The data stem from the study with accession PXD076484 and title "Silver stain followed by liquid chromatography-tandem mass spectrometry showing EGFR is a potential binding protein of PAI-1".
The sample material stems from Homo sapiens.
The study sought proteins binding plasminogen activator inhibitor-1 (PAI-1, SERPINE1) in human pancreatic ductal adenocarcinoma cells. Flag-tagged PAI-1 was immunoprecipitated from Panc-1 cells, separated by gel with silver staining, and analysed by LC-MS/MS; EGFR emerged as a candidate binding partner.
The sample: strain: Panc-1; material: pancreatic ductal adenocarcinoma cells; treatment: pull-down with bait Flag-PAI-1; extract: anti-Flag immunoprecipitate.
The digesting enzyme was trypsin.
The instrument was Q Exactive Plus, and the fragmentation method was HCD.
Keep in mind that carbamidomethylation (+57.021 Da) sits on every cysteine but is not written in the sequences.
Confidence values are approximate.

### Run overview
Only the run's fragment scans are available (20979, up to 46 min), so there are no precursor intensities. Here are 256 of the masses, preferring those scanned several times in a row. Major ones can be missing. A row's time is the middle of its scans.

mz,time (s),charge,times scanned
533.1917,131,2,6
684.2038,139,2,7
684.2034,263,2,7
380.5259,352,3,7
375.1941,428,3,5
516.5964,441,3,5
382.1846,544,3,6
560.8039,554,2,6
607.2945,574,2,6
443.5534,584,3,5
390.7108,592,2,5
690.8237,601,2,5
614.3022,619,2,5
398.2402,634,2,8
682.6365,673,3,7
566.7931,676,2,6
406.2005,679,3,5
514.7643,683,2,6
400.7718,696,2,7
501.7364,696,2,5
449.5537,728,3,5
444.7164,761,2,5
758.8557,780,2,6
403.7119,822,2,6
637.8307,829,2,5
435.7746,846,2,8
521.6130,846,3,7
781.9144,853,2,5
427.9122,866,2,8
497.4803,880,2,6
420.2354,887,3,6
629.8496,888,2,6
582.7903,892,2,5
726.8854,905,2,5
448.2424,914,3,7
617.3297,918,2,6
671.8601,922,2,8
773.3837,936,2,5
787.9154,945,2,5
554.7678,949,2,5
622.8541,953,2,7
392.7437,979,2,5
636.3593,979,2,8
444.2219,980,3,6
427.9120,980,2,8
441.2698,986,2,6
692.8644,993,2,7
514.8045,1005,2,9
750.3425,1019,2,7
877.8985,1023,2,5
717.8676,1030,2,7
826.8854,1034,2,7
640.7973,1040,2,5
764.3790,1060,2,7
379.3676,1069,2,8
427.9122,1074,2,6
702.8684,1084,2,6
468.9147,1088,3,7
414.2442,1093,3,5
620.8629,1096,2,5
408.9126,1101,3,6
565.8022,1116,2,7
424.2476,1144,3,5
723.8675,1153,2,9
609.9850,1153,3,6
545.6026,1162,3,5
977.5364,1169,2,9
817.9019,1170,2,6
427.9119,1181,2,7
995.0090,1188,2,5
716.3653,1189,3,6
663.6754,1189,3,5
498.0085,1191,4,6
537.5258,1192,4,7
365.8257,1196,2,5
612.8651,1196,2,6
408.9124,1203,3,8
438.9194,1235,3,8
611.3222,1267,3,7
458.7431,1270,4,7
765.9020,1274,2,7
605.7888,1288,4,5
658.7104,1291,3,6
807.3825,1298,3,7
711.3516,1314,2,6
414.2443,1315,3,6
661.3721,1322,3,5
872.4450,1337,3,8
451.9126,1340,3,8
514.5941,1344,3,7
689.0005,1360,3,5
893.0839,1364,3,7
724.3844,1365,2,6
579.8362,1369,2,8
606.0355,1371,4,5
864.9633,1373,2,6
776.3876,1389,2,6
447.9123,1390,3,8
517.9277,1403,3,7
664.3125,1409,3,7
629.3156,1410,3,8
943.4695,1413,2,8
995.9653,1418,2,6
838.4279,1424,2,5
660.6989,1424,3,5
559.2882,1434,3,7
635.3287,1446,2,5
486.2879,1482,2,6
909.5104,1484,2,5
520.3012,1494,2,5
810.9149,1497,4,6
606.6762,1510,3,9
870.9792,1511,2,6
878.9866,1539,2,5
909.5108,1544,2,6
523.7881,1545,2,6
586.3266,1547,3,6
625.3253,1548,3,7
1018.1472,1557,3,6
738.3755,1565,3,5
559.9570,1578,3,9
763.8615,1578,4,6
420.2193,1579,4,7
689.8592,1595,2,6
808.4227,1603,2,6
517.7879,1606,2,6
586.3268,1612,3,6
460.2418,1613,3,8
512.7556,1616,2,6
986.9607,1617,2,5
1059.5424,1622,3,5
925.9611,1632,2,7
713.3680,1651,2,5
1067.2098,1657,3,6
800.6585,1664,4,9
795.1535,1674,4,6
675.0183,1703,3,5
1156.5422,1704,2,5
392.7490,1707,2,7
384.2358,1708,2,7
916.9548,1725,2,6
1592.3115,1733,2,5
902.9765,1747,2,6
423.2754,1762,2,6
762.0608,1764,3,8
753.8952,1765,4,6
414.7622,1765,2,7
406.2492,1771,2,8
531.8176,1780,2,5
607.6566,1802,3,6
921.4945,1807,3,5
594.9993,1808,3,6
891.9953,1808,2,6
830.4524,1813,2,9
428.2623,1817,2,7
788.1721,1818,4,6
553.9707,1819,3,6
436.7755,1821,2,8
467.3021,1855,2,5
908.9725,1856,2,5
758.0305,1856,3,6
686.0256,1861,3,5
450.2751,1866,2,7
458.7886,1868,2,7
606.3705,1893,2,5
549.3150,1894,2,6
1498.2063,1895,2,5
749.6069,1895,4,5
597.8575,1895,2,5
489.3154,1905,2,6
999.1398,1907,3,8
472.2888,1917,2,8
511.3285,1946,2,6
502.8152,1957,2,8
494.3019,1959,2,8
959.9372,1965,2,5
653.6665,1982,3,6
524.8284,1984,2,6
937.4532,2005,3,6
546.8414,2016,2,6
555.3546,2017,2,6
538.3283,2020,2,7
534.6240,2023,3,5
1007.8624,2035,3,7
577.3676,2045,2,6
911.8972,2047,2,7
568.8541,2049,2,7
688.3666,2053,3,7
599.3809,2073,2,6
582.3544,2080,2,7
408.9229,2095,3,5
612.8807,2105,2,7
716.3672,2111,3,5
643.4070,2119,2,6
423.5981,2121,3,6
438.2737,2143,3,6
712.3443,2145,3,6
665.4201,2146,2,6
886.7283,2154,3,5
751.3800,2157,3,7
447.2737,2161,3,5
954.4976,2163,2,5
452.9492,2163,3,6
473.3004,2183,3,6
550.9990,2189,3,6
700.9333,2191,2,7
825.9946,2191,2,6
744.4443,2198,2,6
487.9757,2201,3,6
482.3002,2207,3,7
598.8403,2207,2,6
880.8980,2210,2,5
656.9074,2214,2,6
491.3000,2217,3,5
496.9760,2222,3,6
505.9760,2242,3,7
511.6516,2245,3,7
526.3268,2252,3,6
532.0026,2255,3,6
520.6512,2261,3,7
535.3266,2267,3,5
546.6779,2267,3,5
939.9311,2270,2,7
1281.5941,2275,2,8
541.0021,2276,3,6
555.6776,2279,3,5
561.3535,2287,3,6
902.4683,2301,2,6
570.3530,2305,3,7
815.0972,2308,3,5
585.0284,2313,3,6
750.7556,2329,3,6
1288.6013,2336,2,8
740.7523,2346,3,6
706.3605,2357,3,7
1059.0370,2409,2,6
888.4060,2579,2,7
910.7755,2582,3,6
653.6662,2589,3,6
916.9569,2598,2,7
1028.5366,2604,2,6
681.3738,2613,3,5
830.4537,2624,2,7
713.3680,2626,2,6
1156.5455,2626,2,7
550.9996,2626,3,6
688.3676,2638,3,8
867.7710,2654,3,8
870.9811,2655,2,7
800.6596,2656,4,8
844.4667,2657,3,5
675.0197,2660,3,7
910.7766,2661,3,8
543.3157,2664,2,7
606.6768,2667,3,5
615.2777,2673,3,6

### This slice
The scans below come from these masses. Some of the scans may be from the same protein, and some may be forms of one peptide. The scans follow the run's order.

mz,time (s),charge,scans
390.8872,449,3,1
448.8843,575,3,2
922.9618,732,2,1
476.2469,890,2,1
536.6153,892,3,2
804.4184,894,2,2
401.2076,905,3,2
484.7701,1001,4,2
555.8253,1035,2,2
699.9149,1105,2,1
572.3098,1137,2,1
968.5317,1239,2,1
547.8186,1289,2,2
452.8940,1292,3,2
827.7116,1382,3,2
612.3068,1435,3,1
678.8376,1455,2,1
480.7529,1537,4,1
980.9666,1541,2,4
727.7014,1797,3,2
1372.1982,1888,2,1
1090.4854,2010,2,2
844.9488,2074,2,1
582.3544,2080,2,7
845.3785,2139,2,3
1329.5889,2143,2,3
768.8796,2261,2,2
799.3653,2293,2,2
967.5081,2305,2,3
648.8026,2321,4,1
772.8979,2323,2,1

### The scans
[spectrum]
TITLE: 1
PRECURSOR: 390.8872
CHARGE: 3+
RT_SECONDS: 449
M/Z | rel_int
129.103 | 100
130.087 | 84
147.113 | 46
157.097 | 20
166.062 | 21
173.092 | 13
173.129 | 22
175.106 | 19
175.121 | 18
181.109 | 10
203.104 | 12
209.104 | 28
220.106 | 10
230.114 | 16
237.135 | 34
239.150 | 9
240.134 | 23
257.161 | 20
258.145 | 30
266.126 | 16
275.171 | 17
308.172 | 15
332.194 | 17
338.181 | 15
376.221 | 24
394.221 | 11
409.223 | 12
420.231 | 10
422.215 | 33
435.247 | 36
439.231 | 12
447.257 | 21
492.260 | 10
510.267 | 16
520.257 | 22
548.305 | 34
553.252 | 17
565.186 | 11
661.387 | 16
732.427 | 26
Fragment ions: y1-H2O at 129.10, y1-NH3 at 130.09, y1 at 147.11, int. TA at 173.09, a2 at 175.11, int. HA-CO at 181.11, b2 at 203.10, int. HA at 209.10, int. TQ at 230.11, int. VH at 237.14, y2-H2O at 257.16, y2-NH3 at 258.15, y2 at 275.17, int. VHA at 308.17, int. TVH at 338.18, y3 at 376.22, int. TVHA at 409.22, y8^2 at 435.25, b4 at 439.23, y4 at 447.26, b5-H2O at 492.26, b5 at 510.27, y5 at 548.31, y6 at 661.39, y7 at 732.43
Shortlist:
1. TTVHAITATQK 99%
Source protein: Glyceraldehyde-3-phosphate dehydrogenase (GAPDH, P04406)

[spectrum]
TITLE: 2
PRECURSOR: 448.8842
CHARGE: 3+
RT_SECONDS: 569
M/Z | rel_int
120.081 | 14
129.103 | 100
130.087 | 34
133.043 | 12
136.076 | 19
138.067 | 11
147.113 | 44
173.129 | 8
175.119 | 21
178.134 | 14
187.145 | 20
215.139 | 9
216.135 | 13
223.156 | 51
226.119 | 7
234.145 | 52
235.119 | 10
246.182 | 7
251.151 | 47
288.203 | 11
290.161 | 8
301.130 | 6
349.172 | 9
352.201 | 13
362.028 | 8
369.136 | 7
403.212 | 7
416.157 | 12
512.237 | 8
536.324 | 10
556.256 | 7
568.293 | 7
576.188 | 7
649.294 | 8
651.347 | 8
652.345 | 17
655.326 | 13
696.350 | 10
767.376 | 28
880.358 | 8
Fragment ions: y1-H2O at 129.10, y1-NH3 at 130.09, imm(C(cam)) at 133.04, imm(Y) at 136.08, y1 at 147.11, int. LT-CO at 187.15, int. LT at 215.14, y2-H2O at 216.14, a2 at 223.16, y2 at 234.15, b2 at 251.15, int. HY at 301.13, y3 at 349.17, b3 at 352.20, int. ACH at 369.14, int. HYD at 416.16, y4 at 512.24, b5 at 536.32, b9^2 at 556.26, int. CHYD at 576.19, y5 at 649.29, b6 at 696.35, y7 at 880.36
Shortlist:
1. HLTLACHYDSK 99%
Source protein: Glutaminyl-peptide cyclotransferase-like protein (QPCTL, Q9NXS2)

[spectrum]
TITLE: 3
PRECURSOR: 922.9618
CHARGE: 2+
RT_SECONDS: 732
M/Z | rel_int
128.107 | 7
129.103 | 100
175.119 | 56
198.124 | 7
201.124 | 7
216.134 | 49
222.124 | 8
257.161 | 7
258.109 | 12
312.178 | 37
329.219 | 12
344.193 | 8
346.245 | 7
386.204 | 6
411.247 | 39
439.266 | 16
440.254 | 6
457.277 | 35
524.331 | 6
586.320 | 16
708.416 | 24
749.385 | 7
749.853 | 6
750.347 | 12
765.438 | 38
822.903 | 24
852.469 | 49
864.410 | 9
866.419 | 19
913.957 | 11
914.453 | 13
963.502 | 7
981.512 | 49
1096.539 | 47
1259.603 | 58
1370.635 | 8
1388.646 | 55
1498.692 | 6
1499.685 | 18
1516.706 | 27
Fragment ions: y1 at 175.12, int. SK-H2O at 198.12, b2 at 201.12, int. SK at 216.13, int. KQ at 257.16, int. QE at 258.11, y2 at 312.18, b3 at 329.22, int. SKQ at 344.19, int. KQE at 386.20, y3 at 411.25, b4-H2O at 439.27, b4-NH3 at 440.25, b4 at 457.28, y4 at 524.33, b5 at 586.32, y6 at 708.42, b6 at 749.39, y13-H2O^2 at 749.85, y13-NH3^2 at 750.35, y7 at 765.44, y14^2 at 822.90, y8 at 852.47, b7 at 864.41, y15^2 at 866.42, prec-H2O^2 at 913.96, prec-NH3^2 at 914.45, y9-H2O at 963.50, y9 at 981.51, y10 at 1096.54, y11 at 1259.60, y12-H2O at 1370.64, y12 at 1388.65, y13-H2O at 1498.69, y13-NH3 at 1499.69, y13 at 1516.71
Shortlist:
1. ISKQEYDESGPSIVHR 99%
Source protein: Actin, cytoplasmic 2 (ACTG1, P63261) (or a close relative)

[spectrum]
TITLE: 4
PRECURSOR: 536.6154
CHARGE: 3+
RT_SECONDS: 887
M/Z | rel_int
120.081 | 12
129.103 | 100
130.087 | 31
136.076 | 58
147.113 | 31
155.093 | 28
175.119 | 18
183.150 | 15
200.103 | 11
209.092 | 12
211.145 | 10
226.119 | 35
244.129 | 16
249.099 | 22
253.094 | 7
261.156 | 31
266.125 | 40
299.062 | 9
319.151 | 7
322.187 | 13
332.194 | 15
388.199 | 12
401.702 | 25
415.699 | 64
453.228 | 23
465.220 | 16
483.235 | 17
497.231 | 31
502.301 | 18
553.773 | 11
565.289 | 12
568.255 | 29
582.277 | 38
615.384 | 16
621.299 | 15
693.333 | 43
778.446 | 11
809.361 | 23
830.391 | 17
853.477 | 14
Fragment ions: y1-H2O at 129.10, y1-NH3 at 130.09, imm(Y) at 136.08, y1 at 147.11, int. QA at 200.10, y2-NH3 at 244.13, b2-NH3 at 249.10, int. DH at 253.09, y2 at 261.16, b2 at 266.13, b3-H2O at 319.15, y3 at 332.19, b7^2 at 415.70, b4 at 465.22, b8^2 at 497.23, y5 at 502.30, b9^2 at 553.77, y6 at 615.38, b6 at 693.33, y7 at 778.45, b7 at 830.39
Shortlist:
1. HQAQIDHYLGLANK 99%
Source protein: Reticulon-4 (RTN4, Q9NQC3)

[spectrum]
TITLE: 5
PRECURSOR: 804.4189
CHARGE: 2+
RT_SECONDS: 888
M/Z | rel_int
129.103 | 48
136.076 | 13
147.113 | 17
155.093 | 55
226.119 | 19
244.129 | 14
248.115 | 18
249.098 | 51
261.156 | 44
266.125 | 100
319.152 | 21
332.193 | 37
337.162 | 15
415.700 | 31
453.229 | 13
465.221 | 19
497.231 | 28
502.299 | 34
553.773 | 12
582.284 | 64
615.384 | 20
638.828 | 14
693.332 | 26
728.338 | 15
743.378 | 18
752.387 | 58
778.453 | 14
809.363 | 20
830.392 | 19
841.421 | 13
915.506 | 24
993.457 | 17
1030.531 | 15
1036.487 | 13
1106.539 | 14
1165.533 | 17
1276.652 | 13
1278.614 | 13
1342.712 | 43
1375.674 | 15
The same neutral mass as scan 4, in a different charge state and at about the same time. The peaks in common include that scan's b8^2, b9^2, y1, y2, y3, y5, y6 and y7.
Fragment ions: y1-H2O at 129.10, imm(Y) at 136.08, y1 at 147.11, y2-NH3 at 244.13, b2-H2O at 248.12, b2-NH3 at 249.10, y2 at 261.16, b2 at 266.13, b3-H2O at 319.15, y3 at 332.19, b3 at 337.16, b7^2 at 415.70, b4 at 465.22, b8^2 at 497.23, y5 at 502.30, b9^2 at 553.77, b10^2 at 582.28, y6 at 615.38, b11^2 at 638.83, b6 at 693.33, y7 at 778.45, b7 at 830.39, y8 at 915.51, b8 at 993.46, y9 at 1030.53, b9 at 1106.54, b11 at 1276.65, y12 at 1342.71
Shortlist:
1. HQAQIDHYLGLANK 99%
Source protein: Reticulon-4 (RTN4, Q9NQC3)

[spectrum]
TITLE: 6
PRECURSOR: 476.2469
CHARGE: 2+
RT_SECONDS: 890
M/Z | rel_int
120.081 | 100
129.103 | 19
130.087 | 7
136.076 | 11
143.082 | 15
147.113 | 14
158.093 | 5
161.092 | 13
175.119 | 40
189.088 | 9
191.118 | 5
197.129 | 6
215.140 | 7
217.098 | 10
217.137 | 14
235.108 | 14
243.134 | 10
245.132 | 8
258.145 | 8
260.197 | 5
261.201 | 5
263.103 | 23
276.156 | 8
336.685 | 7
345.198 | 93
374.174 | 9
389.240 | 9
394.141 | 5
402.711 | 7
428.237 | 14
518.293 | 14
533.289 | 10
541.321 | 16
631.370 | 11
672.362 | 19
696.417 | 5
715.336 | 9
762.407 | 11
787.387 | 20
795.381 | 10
Fragment ions: imm(F) at 120.08, y1-NH3 at 158.09, y1 at 175.12, int. ML-CO at 217.14, a2 at 235.11, int. ML at 245.13, b2 at 263.10, y5-NH3^2 at 336.69, y5^2 at 345.20, b3 at 394.14, y6^2 at 402.71, y3-NH3 at 428.24, y4-NH3 at 541.32, y5-NH3 at 672.36, y6-NH3 at 787.39
Shortlist:
1. FDMLNRR 98%
Source protein: Eukaryotic initiation factor 4A-I (EIF4A1, P60842) (or a close relative)

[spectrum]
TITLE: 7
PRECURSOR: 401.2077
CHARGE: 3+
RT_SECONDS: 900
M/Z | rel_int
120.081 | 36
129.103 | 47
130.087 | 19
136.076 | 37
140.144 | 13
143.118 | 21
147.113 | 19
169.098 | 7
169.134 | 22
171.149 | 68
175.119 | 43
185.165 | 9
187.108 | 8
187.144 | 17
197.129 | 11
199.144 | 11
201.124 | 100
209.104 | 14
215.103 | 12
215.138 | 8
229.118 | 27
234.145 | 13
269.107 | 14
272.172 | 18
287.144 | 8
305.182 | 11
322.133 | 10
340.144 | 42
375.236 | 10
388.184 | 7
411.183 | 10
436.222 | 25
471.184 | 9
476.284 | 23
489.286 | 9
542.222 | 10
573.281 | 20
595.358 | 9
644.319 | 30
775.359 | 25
Fragment ions: y1-H2O at 129.10, y1-NH3 at 130.09, y1 at 147.11, a2 at 171.15, b2 at 199.14, y2 at 234.15, y5^2 at 287.14, y3 at 305.18, int. MAH at 340.14, y7^2 at 388.18, int. AHMA at 411.18, y4 at 436.22, int. MAHM at 471.18, y5 at 573.28, y6 at 644.32, y7 at 775.36
Shortlist:
1. VVDLMAHMASK 99%
Source protein: Glyceraldehyde-3-phosphate dehydrogenase (GAPDH, P04406)

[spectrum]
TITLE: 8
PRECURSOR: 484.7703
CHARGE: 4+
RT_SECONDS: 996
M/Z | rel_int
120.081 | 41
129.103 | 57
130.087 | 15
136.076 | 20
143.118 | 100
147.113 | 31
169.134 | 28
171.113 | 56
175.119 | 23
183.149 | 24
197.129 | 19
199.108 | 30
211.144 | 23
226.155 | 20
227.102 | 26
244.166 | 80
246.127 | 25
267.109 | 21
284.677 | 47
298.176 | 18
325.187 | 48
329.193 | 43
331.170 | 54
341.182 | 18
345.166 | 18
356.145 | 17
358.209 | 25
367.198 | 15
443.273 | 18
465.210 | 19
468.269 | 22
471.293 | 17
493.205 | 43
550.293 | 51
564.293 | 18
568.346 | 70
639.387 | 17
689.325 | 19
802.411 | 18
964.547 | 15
Fragment ions: y1-H2O at 129.10, y1-NH3 at 130.09, a2 at 143.12, y1 at 147.11, b2 at 171.11, y2-H2O at 226.16, y2 at 244.17, y5^2 at 284.68, int. PLN at 325.19, y3-NH3 at 341.18, int. PEE at 356.15, y3 at 358.21, y4 at 471.29, int. PEEH at 493.21, y5 at 568.35, y6 at 639.39, int. PEEHPV at 689.33, y9 at 964.55
Shortlist:
1. VAPEEHPVLLT(-h2o)EAPLNPK 20%
2. VAPEEHPVLLTE(-h2o)APLNPK 10%
Source protein: Actin, cytoplasmic 2 (ACTG1, P63261) (or a close relative), if the peptide is right

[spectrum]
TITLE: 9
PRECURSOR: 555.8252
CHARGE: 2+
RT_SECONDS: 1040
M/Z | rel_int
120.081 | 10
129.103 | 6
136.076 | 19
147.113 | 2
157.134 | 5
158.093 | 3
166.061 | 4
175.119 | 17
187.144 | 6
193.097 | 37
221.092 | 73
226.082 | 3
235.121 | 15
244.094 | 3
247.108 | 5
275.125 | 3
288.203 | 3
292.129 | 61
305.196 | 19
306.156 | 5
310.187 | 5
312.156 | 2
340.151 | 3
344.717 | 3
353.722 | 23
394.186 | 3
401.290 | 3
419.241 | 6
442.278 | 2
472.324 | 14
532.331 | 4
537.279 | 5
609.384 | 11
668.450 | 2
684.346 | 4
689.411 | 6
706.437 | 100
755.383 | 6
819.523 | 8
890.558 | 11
Fragment ions: imm(Y) at 136.08, y1-NH3 at 158.09, y1 at 175.12, a2 at 193.10, b2 at 221.09, int. PH at 235.12, y2 at 288.20, b3 at 292.13, y5^2 at 305.20, int. PHA at 306.16, y6^2 at 353.72, y3 at 401.29, int. ALPH at 419.24, y4 at 472.32, y5 at 609.38, y6-NH3 at 689.41, y6 at 706.44, y7 at 819.52, y8 at 890.56
Shortlist:
1. GYALPHAILR 99%
Source protein: Actin, cytoplasmic 2 (ACTG1, P63261) (or a close relative)

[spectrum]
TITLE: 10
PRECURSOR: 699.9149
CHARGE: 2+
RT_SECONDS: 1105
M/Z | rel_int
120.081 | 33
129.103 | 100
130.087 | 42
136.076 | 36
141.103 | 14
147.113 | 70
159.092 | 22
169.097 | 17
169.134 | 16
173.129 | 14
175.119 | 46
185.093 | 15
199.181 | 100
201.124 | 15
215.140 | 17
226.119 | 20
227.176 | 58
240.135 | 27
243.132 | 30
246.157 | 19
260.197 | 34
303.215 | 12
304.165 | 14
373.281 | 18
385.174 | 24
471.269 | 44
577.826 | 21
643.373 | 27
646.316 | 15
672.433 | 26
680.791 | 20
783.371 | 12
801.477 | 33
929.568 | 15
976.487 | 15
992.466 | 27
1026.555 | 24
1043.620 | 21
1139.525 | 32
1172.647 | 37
Fragment ions: y1-H2O at 129.10, y1-NH3 at 130.09, y1 at 147.11, a2 at 199.18, int. LE-CO at 215.14, b2 at 227.18, int. LE at 243.13, y2 at 260.20, y3 at 373.28, y10-H2O^2 at 577.83, y11^2 at 643.37, y6 at 672.43, y7 at 801.48, y8 at 929.57, b9 at 1026.56, y9 at 1043.62, y10 at 1172.65
Shortlist:
1. ILENKEGLELLK 99%
Source protein: Alpha-enolase (ENO1, P06733)

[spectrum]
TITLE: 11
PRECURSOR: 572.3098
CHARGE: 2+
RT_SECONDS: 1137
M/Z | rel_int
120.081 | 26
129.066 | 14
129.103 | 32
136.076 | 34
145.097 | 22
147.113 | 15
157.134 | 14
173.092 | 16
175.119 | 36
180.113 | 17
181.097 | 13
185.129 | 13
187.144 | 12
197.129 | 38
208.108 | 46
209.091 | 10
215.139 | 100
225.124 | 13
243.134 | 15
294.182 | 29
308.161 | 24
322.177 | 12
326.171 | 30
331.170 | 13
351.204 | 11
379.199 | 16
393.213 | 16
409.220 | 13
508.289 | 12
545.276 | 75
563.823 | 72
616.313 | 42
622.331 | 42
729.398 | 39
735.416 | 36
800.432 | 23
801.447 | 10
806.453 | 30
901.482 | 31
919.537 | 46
Fragment ions: y1-H2O at 129.10, y1 at 147.11, a2 at 215.14, b2-H2O at 225.12, b2 at 243.13, b3-H2O at 326.17, int. LAPS(-h2o) at 351.20, y3 at 379.20, y5 at 545.28, y6 at 616.31, y7 at 729.40, y8 at 800.43, y9 at 901.48
Shortlist:
1. EITALAPS(-h2o)TMK 75%
2. EITALAPST(-h2o)MK 15%
Source protein: Actin, cytoplasmic 2 (ACTG1, P63261) (or a close relative)

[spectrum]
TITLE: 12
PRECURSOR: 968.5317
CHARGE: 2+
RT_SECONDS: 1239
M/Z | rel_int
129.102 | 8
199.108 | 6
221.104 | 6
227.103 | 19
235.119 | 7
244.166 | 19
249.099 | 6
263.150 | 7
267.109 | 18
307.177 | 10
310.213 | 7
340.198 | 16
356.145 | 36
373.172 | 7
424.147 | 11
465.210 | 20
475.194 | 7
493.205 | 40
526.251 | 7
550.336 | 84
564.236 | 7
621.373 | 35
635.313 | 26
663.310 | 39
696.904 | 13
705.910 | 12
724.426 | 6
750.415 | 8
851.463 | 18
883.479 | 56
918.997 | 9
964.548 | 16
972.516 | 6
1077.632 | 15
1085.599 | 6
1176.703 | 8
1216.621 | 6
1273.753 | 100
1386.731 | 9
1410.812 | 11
Fragment ions: no assignments
Shortlist: unassigned

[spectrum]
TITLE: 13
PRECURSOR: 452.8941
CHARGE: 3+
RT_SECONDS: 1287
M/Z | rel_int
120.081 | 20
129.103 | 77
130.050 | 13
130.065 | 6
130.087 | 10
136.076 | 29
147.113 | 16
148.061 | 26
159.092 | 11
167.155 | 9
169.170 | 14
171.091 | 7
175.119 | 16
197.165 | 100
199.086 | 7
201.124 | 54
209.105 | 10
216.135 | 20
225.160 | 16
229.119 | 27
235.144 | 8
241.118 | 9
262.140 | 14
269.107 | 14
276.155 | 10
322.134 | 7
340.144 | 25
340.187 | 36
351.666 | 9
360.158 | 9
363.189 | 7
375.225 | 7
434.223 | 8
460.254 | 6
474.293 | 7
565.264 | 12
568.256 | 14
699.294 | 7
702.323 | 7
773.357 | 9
Fragment ions: y1-H2O at 130.05, y1 at 148.06, a2 at 197.17, y4-NH3^2 at 209.11, b2 at 225.16, y2 at 276.16, int. MAH at 340.14, b3 at 340.19, y6^2 at 351.67, int. DLM at 360.16, y3 at 363.19, y4 at 434.22, y5 at 565.26, y6 at 702.32, y7 at 773.36
Shortlist:
1. (+26)-VVDLMAHMASKE 85%
Source protein: Glyceraldehyde-3-phosphate dehydrogenase (GAPDH, P04406)

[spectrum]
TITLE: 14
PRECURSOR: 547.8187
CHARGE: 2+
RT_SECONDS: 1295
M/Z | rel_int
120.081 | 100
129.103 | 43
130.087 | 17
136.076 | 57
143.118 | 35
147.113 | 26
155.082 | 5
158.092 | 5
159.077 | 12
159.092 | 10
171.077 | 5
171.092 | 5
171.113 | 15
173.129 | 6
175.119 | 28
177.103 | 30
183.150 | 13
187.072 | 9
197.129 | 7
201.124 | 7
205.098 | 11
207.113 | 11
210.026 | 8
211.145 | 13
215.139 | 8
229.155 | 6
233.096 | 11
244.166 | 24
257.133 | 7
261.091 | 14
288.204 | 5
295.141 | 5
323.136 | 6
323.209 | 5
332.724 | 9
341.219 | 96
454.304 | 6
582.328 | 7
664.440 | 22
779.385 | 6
Fragment ions: y1-H2O at 129.10, y1-NH3 at 130.09, a2 at 143.12, y1 at 147.11, b2 at 171.11, y2 at 244.17, y3-H2O at 323.21, y6^2 at 332.72, y3 at 341.22, y4 at 454.30, y6 at 664.44
Shortlist:
1. GLMEPLLPPK 99%
Source protein: Glutaminyl-peptide cyclotransferase-like protein (QPCTL, Q9NXS2)

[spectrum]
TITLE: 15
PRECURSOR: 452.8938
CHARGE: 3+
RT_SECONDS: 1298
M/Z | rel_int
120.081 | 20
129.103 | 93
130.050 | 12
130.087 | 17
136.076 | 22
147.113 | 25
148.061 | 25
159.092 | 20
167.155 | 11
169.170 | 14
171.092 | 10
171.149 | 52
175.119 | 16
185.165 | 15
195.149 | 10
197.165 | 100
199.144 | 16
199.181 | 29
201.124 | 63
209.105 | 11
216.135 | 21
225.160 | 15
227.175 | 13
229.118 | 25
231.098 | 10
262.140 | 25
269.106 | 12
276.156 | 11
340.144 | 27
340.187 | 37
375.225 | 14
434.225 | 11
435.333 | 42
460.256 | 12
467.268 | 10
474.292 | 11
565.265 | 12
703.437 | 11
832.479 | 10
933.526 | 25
The same precursor as scan 13 and at about the same time. Recurring here: that scan's b2, b3, y1, y2, y4 and y5.
Fragment ions: y1-H2O at 130.05, y1 at 148.06, a2 at 197.17, y4-NH3^2 at 209.11, b2 at 225.16, y2 at 276.16, int. MAH at 340.14, b3 at 340.19, y4 at 434.23, y5 at 565.27
Shortlist:
1. (+26)-VVDLMAHMASKE 85%
Source protein: Glyceraldehyde-3-phosphate dehydrogenase (GAPDH, P04406)

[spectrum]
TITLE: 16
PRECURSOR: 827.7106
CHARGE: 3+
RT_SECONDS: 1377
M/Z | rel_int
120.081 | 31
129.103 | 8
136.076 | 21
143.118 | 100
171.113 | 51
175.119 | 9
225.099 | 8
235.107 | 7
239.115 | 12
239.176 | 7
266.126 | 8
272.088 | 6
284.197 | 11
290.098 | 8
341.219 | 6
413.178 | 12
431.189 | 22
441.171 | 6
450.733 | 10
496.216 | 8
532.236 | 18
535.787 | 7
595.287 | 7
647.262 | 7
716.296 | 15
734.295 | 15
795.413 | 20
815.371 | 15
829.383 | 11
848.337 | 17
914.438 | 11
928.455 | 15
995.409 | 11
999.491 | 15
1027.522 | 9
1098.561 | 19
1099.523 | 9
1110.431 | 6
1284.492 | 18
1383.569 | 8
Fragment ions: imm(F) at 120.08, imm(Y) at 136.08, a2 at 143.12, b2 at 171.11, int. HS at 225.10, int. TH at 239.12, int. HQ at 266.13, int. SSD-H2O at 272.09, b3 at 284.20, int. SSD at 290.10, b4 at 341.22, y4-H2O at 413.18, y4 at 431.19, int. SDTH at 441.17, int. TEHQ at 496.22, y5 at 532.24, y6 at 647.26, y7 at 734.30, y8 at 848.34, y9 at 995.41, b9 at 999.49, b10 at 1098.56, y10 at 1110.43, y12 at 1284.49, y13 at 1383.57
Shortlist:
1. GILGYTEHQVVSSDFNSDTHSST 99%
Source protein: Glyceraldehyde-3-phosphate dehydrogenase (GAPDH, P04406)

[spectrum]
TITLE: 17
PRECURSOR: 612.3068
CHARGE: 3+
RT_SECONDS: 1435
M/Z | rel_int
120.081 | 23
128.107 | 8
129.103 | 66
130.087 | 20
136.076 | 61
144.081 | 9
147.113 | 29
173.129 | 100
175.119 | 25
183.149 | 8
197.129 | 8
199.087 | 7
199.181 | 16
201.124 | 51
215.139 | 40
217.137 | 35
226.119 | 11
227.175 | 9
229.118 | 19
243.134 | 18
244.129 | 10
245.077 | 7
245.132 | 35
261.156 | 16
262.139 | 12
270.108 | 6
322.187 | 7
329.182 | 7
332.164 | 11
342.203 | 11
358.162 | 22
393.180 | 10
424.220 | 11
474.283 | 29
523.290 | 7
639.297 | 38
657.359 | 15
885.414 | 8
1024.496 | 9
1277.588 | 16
Fragment ions: y1-H2O at 129.10, y1-NH3 at 130.09, y1 at 147.11, a2 at 173.13, b2 at 201.12, y2-H2O at 244.13, y2 at 262.14, int. PGD at 270.11, b3 at 332.16, y3 at 393.18, y11^2 at 639.30, y11 at 1277.59
Shortlist:
1. TVMLIPGDKMNEIMDK 90%
Source protein: BRCA2 and CDKN1A-interacting protein (BCCIP, Q9P287)
Another precursor seems to contribute: LEDLIVKDGLTDVYNK (3+), giving b2 at 243.13, y2 at 261.16, b3 at 358.16, y3 at 424.22, y4 at 523.29, y9 at 1024.50

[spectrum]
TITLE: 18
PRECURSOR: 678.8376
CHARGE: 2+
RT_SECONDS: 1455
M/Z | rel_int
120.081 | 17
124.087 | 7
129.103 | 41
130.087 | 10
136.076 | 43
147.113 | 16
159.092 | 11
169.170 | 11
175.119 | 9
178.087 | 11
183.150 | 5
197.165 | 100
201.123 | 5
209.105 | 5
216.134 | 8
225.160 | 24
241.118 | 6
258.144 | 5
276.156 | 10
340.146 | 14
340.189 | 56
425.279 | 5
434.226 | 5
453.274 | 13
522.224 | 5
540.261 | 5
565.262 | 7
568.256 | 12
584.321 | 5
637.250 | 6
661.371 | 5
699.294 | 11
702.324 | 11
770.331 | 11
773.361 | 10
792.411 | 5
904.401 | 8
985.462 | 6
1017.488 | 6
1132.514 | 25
Same neutral mass as scan 13, in a different charge state, but 3 min later. Recurring here: scan 13's b2, b3, y2, y4, y5, y6 and y7.
Fragment ions: a2 at 197.17, int. AH at 209.11, int. SK at 216.13, b2 at 225.16, y2-H2O at 258.14, y2 at 276.16, int. MAH at 340.15, b3 at 340.19, a4 at 425.28, y4 at 434.23, b4 at 453.27, y5 at 565.26, y6 at 702.32, y7 at 773.36, b7 at 792.41, y8 at 904.40, y9 at 1017.49, y10 at 1132.51
Shortlist:
1. (+26)-VVDLMAHMASKE 90%
Source protein: Glyceraldehyde-3-phosphate dehydrogenase (GAPDH, P04406)

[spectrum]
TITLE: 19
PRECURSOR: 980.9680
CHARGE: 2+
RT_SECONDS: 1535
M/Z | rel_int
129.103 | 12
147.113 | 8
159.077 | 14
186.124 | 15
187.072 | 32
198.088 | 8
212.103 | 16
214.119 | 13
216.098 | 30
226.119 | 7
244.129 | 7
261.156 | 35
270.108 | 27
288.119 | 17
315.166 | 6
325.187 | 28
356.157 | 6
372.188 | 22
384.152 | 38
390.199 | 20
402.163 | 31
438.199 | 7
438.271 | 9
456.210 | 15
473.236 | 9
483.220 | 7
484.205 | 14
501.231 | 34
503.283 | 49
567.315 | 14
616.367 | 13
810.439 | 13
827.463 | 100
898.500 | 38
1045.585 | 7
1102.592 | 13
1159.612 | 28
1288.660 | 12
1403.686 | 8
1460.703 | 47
Fragment ions: y1-H2O at 129.10, y1 at 147.11, a2 at 159.08, int. NV-CO at 186.12, b2 at 187.07, int. TN-H2O at 198.09, int. PN at 212.10, int. NV at 214.12, int. TN at 216.10, y2-NH3 at 244.13, y2 at 261.16, b3-H2O at 270.11, b3 at 288.12, int. TNV at 315.17, int. PNI at 325.19, y3-H2O at 372.19, b4-H2O at 384.15, y3 at 390.20, b4 at 402.16, int. PNIL at 438.27, a5 at 473.24, b5-H2O at 483.22, b5-NH3 at 484.21, b5 at 501.23, y4 at 503.28, int. PNILE at 567.32, y5 at 616.37, y7-NH3 at 810.44, y7 at 827.46, y8 at 898.50, y10 at 1102.59, y11 at 1159.61, y12 at 1288.66, y13 at 1403.69, y14 at 1460.70
Shortlist:
1. DATNVGDEGGFAPNILENK 99%
Source protein: Alpha-enolase (ENO1, P06733)

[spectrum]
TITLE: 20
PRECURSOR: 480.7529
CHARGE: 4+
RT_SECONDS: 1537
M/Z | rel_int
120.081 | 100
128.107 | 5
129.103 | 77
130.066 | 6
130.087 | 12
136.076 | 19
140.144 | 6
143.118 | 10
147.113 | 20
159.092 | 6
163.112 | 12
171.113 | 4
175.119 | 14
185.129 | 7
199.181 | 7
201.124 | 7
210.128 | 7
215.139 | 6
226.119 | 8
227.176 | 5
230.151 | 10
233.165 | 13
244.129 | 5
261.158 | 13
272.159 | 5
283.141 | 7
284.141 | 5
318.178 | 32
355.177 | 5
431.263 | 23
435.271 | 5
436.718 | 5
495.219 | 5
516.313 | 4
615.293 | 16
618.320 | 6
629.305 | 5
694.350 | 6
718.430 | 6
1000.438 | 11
Fragment ions: imm(F) at 120.08, y1-H2O at 129.10, y1-NH3 at 130.09, imm(Y) at 136.08, int. IG-CO at 143.12, y1 at 147.11, int. IG at 171.11, b2 at 230.15, y2-NH3 at 244.13, y2 at 261.16, y3 at 318.18, y4 at 431.26, b7^2 at 436.72, int. HLED at 495.22, b10^2 at 615.29
Shortlist:
1. TKYDNLHLEDLFIGNK 90%
Source protein: Nucleoside diphosphate kinase homolog 7 (NME7, Q9Y5B8)

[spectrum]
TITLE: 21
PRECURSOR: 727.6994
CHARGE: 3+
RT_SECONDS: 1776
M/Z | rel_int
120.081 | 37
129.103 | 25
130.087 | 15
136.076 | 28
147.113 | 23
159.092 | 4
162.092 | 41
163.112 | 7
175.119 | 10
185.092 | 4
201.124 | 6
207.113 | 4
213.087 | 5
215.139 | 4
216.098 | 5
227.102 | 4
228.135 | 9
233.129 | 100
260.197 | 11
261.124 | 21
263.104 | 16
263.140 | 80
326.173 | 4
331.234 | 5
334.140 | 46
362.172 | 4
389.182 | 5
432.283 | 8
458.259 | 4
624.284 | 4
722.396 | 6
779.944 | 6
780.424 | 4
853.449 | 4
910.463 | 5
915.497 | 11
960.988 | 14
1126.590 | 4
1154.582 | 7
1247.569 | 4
Fragment ions: imm(F) at 120.08, y1-H2O at 129.10, y1-NH3 at 130.09, imm(Y) at 136.08, y1 at 147.11, int. TN at 216.10, int. LN at 228.14, a2 at 233.13, y2 at 260.20, b2 at 261.12, int. FD at 263.10, y3 at 331.23, int. FDA at 334.14, b3 at 362.17, y4 at 432.28, y13^2 at 722.40, y15^2 at 853.45, y16^2 at 910.46, y17^2 at 960.99
Shortlist:
1. (+26)-AYTNFDAERDALNIETAIK 35%
Source protein: Annexin A2 (ANXA2, P07355) (or a close relative), if the peptide is right

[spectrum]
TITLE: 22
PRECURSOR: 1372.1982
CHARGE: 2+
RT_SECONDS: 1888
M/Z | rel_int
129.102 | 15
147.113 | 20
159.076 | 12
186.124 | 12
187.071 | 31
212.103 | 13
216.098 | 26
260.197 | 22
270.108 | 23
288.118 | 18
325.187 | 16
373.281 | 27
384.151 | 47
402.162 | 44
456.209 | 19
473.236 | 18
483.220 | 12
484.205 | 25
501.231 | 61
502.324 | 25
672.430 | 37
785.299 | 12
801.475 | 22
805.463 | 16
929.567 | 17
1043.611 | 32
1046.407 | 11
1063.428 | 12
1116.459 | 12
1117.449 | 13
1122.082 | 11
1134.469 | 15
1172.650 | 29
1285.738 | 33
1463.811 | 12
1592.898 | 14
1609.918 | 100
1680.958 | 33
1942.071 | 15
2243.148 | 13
Relative to scan 19, the neutral mass is about 782.46 Da heavier. Recurring here: scan 19's b2, b3, b4, b5 and y1. Moved by the same mass: scan 19's y2 to 1043.61 (y9 here), y3 to 1172.65 (y10 here), y4 to 1285.74 (y11 here), y7 to 1609.92 (y14 here), y8 to 1680.96 (y15 here).
Fragment ions: y1-H2O at 129.10, y1 at 147.11, a2 at 159.08, b2 at 187.07, int. PN at 212.10, int. TN at 216.10, y2 at 260.20, b3-H2O at 270.11, b3 at 288.12, int. PNI at 325.19, y3 at 373.28, b4-H2O at 384.15, b4 at 402.16, a5 at 473.24, b5-H2O at 483.22, b5-NH3 at 484.21, b5 at 501.23, y4 at 502.32, y6 at 672.43, b8-NH3 at 785.30, y7 at 801.48, y14^2 at 805.46, y8 at 929.57, y9 at 1043.61, b11-NH3 at 1046.41, b11 at 1063.43, b12-H2O at 1116.46, b12-NH3 at 1117.45, y21^2 at 1122.08, b12 at 1134.47, y10 at 1172.65, y11 at 1285.74, y14-NH3 at 1592.90, y14 at 1609.92, y15 at 1680.96, y18 at 1942.07, y21 at 2243.15
Shortlist:
1. DATNVGDEGGFAPNILENKEGLELLK 99%
Source protein: Alpha-enolase (ENO1, P06733)

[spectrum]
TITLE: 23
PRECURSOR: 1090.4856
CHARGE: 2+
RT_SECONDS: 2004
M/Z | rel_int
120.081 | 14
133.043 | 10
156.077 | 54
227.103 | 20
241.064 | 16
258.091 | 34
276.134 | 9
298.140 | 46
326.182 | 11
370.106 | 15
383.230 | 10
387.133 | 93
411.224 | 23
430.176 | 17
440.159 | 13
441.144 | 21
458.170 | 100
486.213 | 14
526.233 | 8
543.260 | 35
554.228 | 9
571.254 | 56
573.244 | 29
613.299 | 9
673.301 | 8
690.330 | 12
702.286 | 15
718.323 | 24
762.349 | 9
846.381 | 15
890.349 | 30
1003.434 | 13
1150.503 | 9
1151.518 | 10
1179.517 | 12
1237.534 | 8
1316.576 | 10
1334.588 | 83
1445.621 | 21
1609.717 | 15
Fragment ions: imm(F) at 120.08, a1 at 133.04, y1 at 156.08, int. PE at 227.10, b2 at 258.09, int. FQ at 276.13, int. PEA at 298.14, y3 at 326.18, b3 at 387.13, int. PEAL at 411.22, a4 at 430.18, b4-H2O at 440.16, b4 at 458.17, y4 at 486.21, a5 at 543.26, b5 at 571.25, y5 at 573.24, a6 at 690.33, y6 at 702.29, b6 at 718.32, b7 at 846.38, y8 at 890.35, y9 at 1003.43, y10 at 1150.50, y11 at 1237.53, y12-H2O at 1316.58, y12 at 1334.59, y13-NH3 at 1445.62, y14 at 1609.72
Shortlist:
1. CPEALFQPSFLGMESCGIH 99%
Source protein: Actin, cytoplasmic 2 (ACTG1, P63261) (or a close relative)

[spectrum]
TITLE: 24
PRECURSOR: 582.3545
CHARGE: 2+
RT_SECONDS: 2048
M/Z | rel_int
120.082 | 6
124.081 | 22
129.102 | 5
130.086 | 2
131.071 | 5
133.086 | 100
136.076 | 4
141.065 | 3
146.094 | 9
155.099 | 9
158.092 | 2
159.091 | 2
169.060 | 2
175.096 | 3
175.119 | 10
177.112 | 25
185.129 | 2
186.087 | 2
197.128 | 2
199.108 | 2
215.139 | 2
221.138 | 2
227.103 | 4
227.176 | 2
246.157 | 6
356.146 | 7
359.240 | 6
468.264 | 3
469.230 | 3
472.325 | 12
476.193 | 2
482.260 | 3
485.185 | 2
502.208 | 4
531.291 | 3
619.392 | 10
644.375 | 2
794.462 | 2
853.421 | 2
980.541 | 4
Fragment ions: no assignments
Shortlist: no confident match

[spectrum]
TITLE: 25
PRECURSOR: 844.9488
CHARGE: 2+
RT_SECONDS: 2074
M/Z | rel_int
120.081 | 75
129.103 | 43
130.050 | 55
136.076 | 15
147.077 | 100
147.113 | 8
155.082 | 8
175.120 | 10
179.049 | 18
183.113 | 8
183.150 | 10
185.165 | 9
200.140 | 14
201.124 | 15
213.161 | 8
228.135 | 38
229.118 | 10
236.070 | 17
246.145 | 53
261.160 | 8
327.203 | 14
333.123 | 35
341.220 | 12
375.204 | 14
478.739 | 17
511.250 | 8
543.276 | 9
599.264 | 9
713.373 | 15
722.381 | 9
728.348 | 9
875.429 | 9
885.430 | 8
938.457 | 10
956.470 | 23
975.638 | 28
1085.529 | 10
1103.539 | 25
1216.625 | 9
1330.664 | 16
Fragment ions: imm(F) at 120.08, y1-NH3 at 130.05, y1 at 147.08, int. LV-CO at 185.17, a2 at 201.12, int. LV at 213.16, y2-H2O at 228.14, b2 at 229.12, y2 at 246.15, int. FL at 261.16, int. NLV at 327.20, y3-H2O at 341.22, int. FLN at 375.20, b9^2 at 478.74, b5-H2O at 511.25, b13-H2O^2 at 713.37, b13^2 at 722.38, b8 at 885.43, b9-H2O at 938.46, b9 at 956.47, b10-H2O at 1085.53, b10 at 1103.54, b11 at 1216.63, b12 at 1330.66
Shortlist:
1. EVKGDLENAFLNLVQ 99%
Source protein: Annexin A2 (ANXA2, P07355) (or a close relative)

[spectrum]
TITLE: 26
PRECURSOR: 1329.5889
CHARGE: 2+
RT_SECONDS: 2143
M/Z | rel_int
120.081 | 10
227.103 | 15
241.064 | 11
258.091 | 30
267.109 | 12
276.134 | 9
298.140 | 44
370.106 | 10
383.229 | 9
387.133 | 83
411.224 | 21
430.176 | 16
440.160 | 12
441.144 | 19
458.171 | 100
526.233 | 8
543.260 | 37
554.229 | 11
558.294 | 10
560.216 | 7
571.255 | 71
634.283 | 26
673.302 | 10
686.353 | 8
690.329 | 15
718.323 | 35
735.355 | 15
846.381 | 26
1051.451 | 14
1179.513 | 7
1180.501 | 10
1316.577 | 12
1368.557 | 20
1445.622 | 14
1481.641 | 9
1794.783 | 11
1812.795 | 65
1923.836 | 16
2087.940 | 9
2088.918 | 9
Compared with scan 23, the neutral mass is about 478.21 Da heavier. The peaks in common include that scan's b2, b3, b4, b5, b6 and b7. Moved by the same mass: that scan's y1 to 634.28 (y5 here), y5 to 1051.45 (y9 here), y6 to 1180.50 (y10 here), y8 to 1368.56 (y12 here), y9 to 1481.64 (y13 here).
Fragment ions: imm(F) at 120.08, int. PE at 227.10, b2 at 258.09, int. HE at 267.11, int. FQ at 276.13, int. PEA at 298.14, b3 at 387.13, int. PEAL at 411.22, a4 at 430.18, b4-H2O at 440.16, b4 at 458.17, a5 at 543.26, int. PEALF at 558.29, b5 at 571.26, y5 at 634.28, int. PEALFQ at 686.35, a6 at 690.33, b6 at 718.32, b7 at 846.38, y9 at 1051.45, y10 at 1180.50, y12 at 1368.56, y13 at 1481.64, y16-H2O at 1794.78, y16 at 1812.80, y17-NH3 at 1923.84
Shortlist:
1. CPEALFQPSFLGMESCGIHETTF 99%
Source protein: Actin, cytoplasmic 2 (ACTG1, P63261) (or a close relative)

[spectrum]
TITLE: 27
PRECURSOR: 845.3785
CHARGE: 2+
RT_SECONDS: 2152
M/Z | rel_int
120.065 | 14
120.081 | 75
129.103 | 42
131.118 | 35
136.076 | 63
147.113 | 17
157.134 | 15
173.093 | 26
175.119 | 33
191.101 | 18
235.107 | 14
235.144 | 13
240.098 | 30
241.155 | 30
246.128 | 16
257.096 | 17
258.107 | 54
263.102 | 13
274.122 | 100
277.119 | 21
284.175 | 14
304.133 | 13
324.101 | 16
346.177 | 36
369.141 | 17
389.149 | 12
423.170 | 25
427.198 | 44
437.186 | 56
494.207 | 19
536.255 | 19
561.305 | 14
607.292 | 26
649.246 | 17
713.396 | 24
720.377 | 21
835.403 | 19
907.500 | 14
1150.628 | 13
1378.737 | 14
Fragment ions: y1 at 120.07, imm(F) at 120.08, imm(Y) at 136.08, y2-H2O at 173.09, y2 at 191.10, int. DF-CO at 235.11, int. EQ-H2O at 240.10, a2 at 246.13, int. EQ at 258.11, int. DF at 263.10, b2 at 274.12, int. FE at 277.12, y3-H2O at 304.13, int. CY at 324.10, int. QEM at 389.15, int. CYV at 423.17, b3 at 437.19, int. CYVA at 494.21, b4 at 536.26, b5 at 607.29, b6 at 720.38, b7 at 835.40
Shortlist:
1. LCYVALDFEQEMAT 99%
Source protein: Actin, cytoplasmic 2 (ACTG1, P63261) (or a close relative)

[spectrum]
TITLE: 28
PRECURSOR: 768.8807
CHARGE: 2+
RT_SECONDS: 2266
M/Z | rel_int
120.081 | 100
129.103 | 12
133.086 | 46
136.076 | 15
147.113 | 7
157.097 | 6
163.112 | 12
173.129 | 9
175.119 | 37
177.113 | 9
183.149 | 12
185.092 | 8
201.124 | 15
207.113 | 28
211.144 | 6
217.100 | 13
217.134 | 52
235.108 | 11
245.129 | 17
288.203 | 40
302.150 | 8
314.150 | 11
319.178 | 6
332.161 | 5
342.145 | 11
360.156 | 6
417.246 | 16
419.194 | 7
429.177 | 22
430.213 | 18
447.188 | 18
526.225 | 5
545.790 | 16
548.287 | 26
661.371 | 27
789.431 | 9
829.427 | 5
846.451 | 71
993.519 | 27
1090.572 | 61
Fragment ions: imm(F) at 120.08, y1 at 175.12, a2 at 185.09, int. FS-CO at 207.11, int. PF-CO at 217.13, int. FS at 235.11, int. PF at 245.13, y2 at 288.20, int. PFG at 302.15, a3 at 332.16, b3-H2O at 342.15, b3 at 360.16, y3 at 417.25, a4 at 419.19, b4-H2O at 429.18, int. GQIM at 430.21, b4 at 447.19, b5-H2O at 526.23, y9^2 at 545.79, y4 at 548.29, y5 at 661.37, y6 at 789.43, y7-NH3 at 829.43, y7 at 846.45, y8 at 993.52, y9 at 1090.57
Shortlist:
1. (pyro)-QTFSPFGQIMEIR 99%
Source protein: Nucleolysin TIAR (TIAL1, Q01085) (or a close relative)

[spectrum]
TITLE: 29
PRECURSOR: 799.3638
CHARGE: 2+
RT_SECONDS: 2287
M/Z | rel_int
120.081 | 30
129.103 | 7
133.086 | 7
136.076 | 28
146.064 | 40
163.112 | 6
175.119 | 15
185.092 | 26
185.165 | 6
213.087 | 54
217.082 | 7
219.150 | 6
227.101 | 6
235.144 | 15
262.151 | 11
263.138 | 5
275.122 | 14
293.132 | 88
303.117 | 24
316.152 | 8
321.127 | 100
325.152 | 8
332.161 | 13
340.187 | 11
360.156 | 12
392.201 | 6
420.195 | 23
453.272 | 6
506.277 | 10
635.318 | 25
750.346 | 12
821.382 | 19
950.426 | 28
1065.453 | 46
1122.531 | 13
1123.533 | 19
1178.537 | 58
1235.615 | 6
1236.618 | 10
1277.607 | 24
Fragment ions: imm(F) at 120.08, a1 at 146.06, y1 at 175.12, y2 at 262.15, a2 at 293.13, b2-H2O at 303.12, b2 at 321.13, a3 at 392.20, b3 at 420.20, y4 at 506.28, y5 at 635.32, y6 at 750.35, y7 at 821.38, y8 at 950.43, y9 at 1065.45, y10 at 1178.54, y11 at 1277.61
Shortlist:
1. (+26)-M(ox)FVLDEADEMLSR 75%
Source protein: Eukaryotic initiation factor 4A-I (EIF4A1, P60842) (or a close relative), if the peptide is right

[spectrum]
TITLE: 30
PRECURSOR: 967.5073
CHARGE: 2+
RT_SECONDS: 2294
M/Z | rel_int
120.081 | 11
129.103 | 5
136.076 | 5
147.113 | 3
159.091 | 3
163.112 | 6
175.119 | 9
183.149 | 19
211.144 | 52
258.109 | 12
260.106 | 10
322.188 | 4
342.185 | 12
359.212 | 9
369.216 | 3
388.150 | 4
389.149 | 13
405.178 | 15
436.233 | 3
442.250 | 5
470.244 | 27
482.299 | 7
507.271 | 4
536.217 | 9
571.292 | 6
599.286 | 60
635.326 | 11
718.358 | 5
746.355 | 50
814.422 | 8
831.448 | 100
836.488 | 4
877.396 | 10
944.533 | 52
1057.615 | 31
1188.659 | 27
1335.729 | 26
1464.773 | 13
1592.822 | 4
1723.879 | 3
Fragment ions: imm(F) at 120.08, y1 at 175.12, a2 at 183.15, b2 at 211.14, int. QE at 258.11, int. MQ at 260.11, y2 at 322.19, b3 at 342.19, int. MQE at 389.15, int. QEF at 405.18, y3 at 436.23, a4 at 442.25, b4 at 470.24, y4 at 507.27, int. MQEF at 536.22, a5 at 571.29, b5 at 599.29, y6 at 635.33, a6 at 718.36, b6 at 746.36, y8-NH3 at 814.42, y8 at 831.45, b7 at 877.40, y9 at 944.53, y10 at 1057.62, y11 at 1188.66, y12 at 1335.73, y13 at 1464.77, y14 at 1592.82, y15 at 1723.88
Shortlist:
1. (+26)-LAMQEFMILPVGAANFR 90%
Source protein: Alpha-enolase (ENO1, P06733)

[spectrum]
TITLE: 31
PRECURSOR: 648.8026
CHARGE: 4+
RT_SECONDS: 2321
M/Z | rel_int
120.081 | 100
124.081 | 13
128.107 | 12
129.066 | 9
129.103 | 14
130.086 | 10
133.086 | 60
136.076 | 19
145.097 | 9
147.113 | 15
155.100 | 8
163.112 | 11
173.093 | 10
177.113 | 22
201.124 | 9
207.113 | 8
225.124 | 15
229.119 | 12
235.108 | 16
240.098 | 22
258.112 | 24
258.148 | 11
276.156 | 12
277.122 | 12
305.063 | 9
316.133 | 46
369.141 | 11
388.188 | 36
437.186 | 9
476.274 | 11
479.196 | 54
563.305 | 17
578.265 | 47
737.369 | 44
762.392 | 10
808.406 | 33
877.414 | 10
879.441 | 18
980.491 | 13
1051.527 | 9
Fragment ions: imm(F) at 120.08, a1 at 128.11, y1-H2O at 129.10, y1-NH3 at 130.09, imm(Y) at 136.08, int. AT-CO at 145.10, y1 at 147.11, int. AT at 173.09, int. SL at 201.12, int. LD at 229.12, y2-H2O at 258.15, y2 at 276.16, b2 at 316.13, y4 at 476.27, b3 at 479.20, y5 at 563.31, b4 at 578.27, y7 at 737.37, b6 at 762.39, y8 at 808.41, b7 at 877.41, y9 at 879.44, y10 at 980.49, y11 at 1051.53
Shortlist:
1. (ac)-LCYVALDFEQEMATAASSSSLEK 90%
Source protein: Actin, cytoplasmic 2 (ACTG1, P63261) (or a close relative)

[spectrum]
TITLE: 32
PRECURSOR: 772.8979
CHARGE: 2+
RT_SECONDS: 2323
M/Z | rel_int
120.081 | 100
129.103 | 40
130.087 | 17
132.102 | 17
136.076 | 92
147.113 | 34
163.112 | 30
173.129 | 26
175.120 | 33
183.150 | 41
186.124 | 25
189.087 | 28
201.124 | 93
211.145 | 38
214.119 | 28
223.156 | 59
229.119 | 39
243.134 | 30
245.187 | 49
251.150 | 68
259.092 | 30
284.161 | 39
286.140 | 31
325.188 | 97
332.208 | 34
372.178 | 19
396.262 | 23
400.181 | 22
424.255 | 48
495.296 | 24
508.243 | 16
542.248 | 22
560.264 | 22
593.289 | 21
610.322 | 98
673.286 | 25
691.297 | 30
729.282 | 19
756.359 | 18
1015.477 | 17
Fragment ions: y1 at 132.10, b2 at 189.09, y2 at 245.19, b3-H2O at 284.16, b5-H2O at 542.25, b5 at 560.26, b6-H2O at 673.29, b6 at 691.30, b9 at 1015.48
Shortlist:
1. TSIEEMPLNVADLI 90%
Source protein: Eukaryotic initiation factor 4A-I (EIF4A1, P60842)

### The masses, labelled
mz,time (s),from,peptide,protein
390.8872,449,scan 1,TTVHAITATQK,GAPDH
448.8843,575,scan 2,HLTLACHYDSK,QPCTL
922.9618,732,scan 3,ISKQEYDESGPSIVHR,ACTG1 (or a close relative)
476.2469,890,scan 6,FDMLNRR,EIF4A1 (or a close relative)
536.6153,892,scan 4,HQAQIDHYLGLANK,RTN4
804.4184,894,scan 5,HQAQIDHYLGLANK,RTN4
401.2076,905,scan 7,VVDLMAHMASK,GAPDH
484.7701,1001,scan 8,VAPEEHPVLLT(-h2o)EAPLNPK (only a guess),"ACTG1 (or a close relative), if the peptide is right"
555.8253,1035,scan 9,GYALPHAILR,ACTG1 (or a close relative)
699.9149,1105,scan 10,ILENKEGLELLK,ENO1
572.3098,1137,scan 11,EITALAPS(-h2o)TMK (site uncertain),ACTG1 (or a close relative)
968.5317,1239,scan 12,no label,-
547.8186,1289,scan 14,GLMEPLLPPK,QPCTL
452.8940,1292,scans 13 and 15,(+26)-VVDLMAHMASKE,GAPDH
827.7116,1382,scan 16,GILGYTEHQVVSSDFNSDTHSST,GAPDH
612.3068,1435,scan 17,TVMLIPGDKMNEIMDK,BCCIP
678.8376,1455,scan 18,(+26)-VVDLMAHMASKE,GAPDH
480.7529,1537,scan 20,TKYDNLHLEDLFIGNK,NME7
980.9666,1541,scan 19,DATNVGDEGGFAPNILENK,ENO1
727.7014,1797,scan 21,(+26)-AYTNFDAERDALNIETAIK (only a guess),"ANXA2 (or a close relative), if the peptide is right"
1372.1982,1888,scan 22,DATNVGDEGGFAPNILENKEGLELLK,ENO1
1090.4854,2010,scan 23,CPEALFQPSFLGMESCGIH,ACTG1 (or a close relative)
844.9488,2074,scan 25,EVKGDLENAFLNLVQ,ANXA2 (or a close relative)
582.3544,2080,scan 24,"likely an ethoxylated polymer, in a series with steps of C2H4O",-
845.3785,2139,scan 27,LCYVALDFEQEMAT,ACTG1 (or a close relative)
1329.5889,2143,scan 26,CPEALFQPSFLGMESCGIHETTF,ACTG1 (or a close relative)
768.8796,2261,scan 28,(pyro)-QTFSPFGQIMEIR,TIAL1 (or a close relative)
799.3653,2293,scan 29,(+26)-M(ox)FVLDEADEMLSR (uncertain),"EIF4A1 (or a close relative), if the peptide is right"
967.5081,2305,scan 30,(+26)-LAMQEFMILPVGAANFR,ENO1
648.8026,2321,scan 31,(ac)-LCYVALDFEQEMATAASSSSLEK,ACTG1 (or a close relative)
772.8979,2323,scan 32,TSIEEMPLNVADLI,EIF4A1

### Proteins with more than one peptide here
- Scans 1, 7, 13, 15, 16 and 18: 4 peptides of Glyceraldehyde-3-phosphate dehydrogenase (GAPDH, P04406). These scans cover residues 176-186, 272-294 and 324-335 of its 335 residues.
- Scans 2 and 14: 2 peptides of Glutaminyl-peptide cyclotransferase-like protein (QPCTL, Q9NXS2). These scans cover residues 17-26 and 162-172 of its 382 residues.
- Scans 3, 9, 11, 23, 26, 27 and 31: 7 peptides of Actin, cytoplasmic 2 (ACTG1, P63261). These scans cover residues 168-177, 216-238, 257-279, 316-326 and 357-372 of its 375 residues. Each could also come from a close relative. Scan 8 may belong here too.
- Scans 6 and 32: 2 peptides of Eukaryotic initiation factor 4A-I (EIF4A1, P60842). These scans cover residues 163-169 and 393-406 of its 406 residues. 1 of the peptides could also come from a close relative. Scan 29 may belong here too.
- Scans 10, 19, 22 and 30: 4 peptides of Alpha-enolase (ENO1, P06733). These scans cover residues 163-179 and 203-228 of its 434 residues.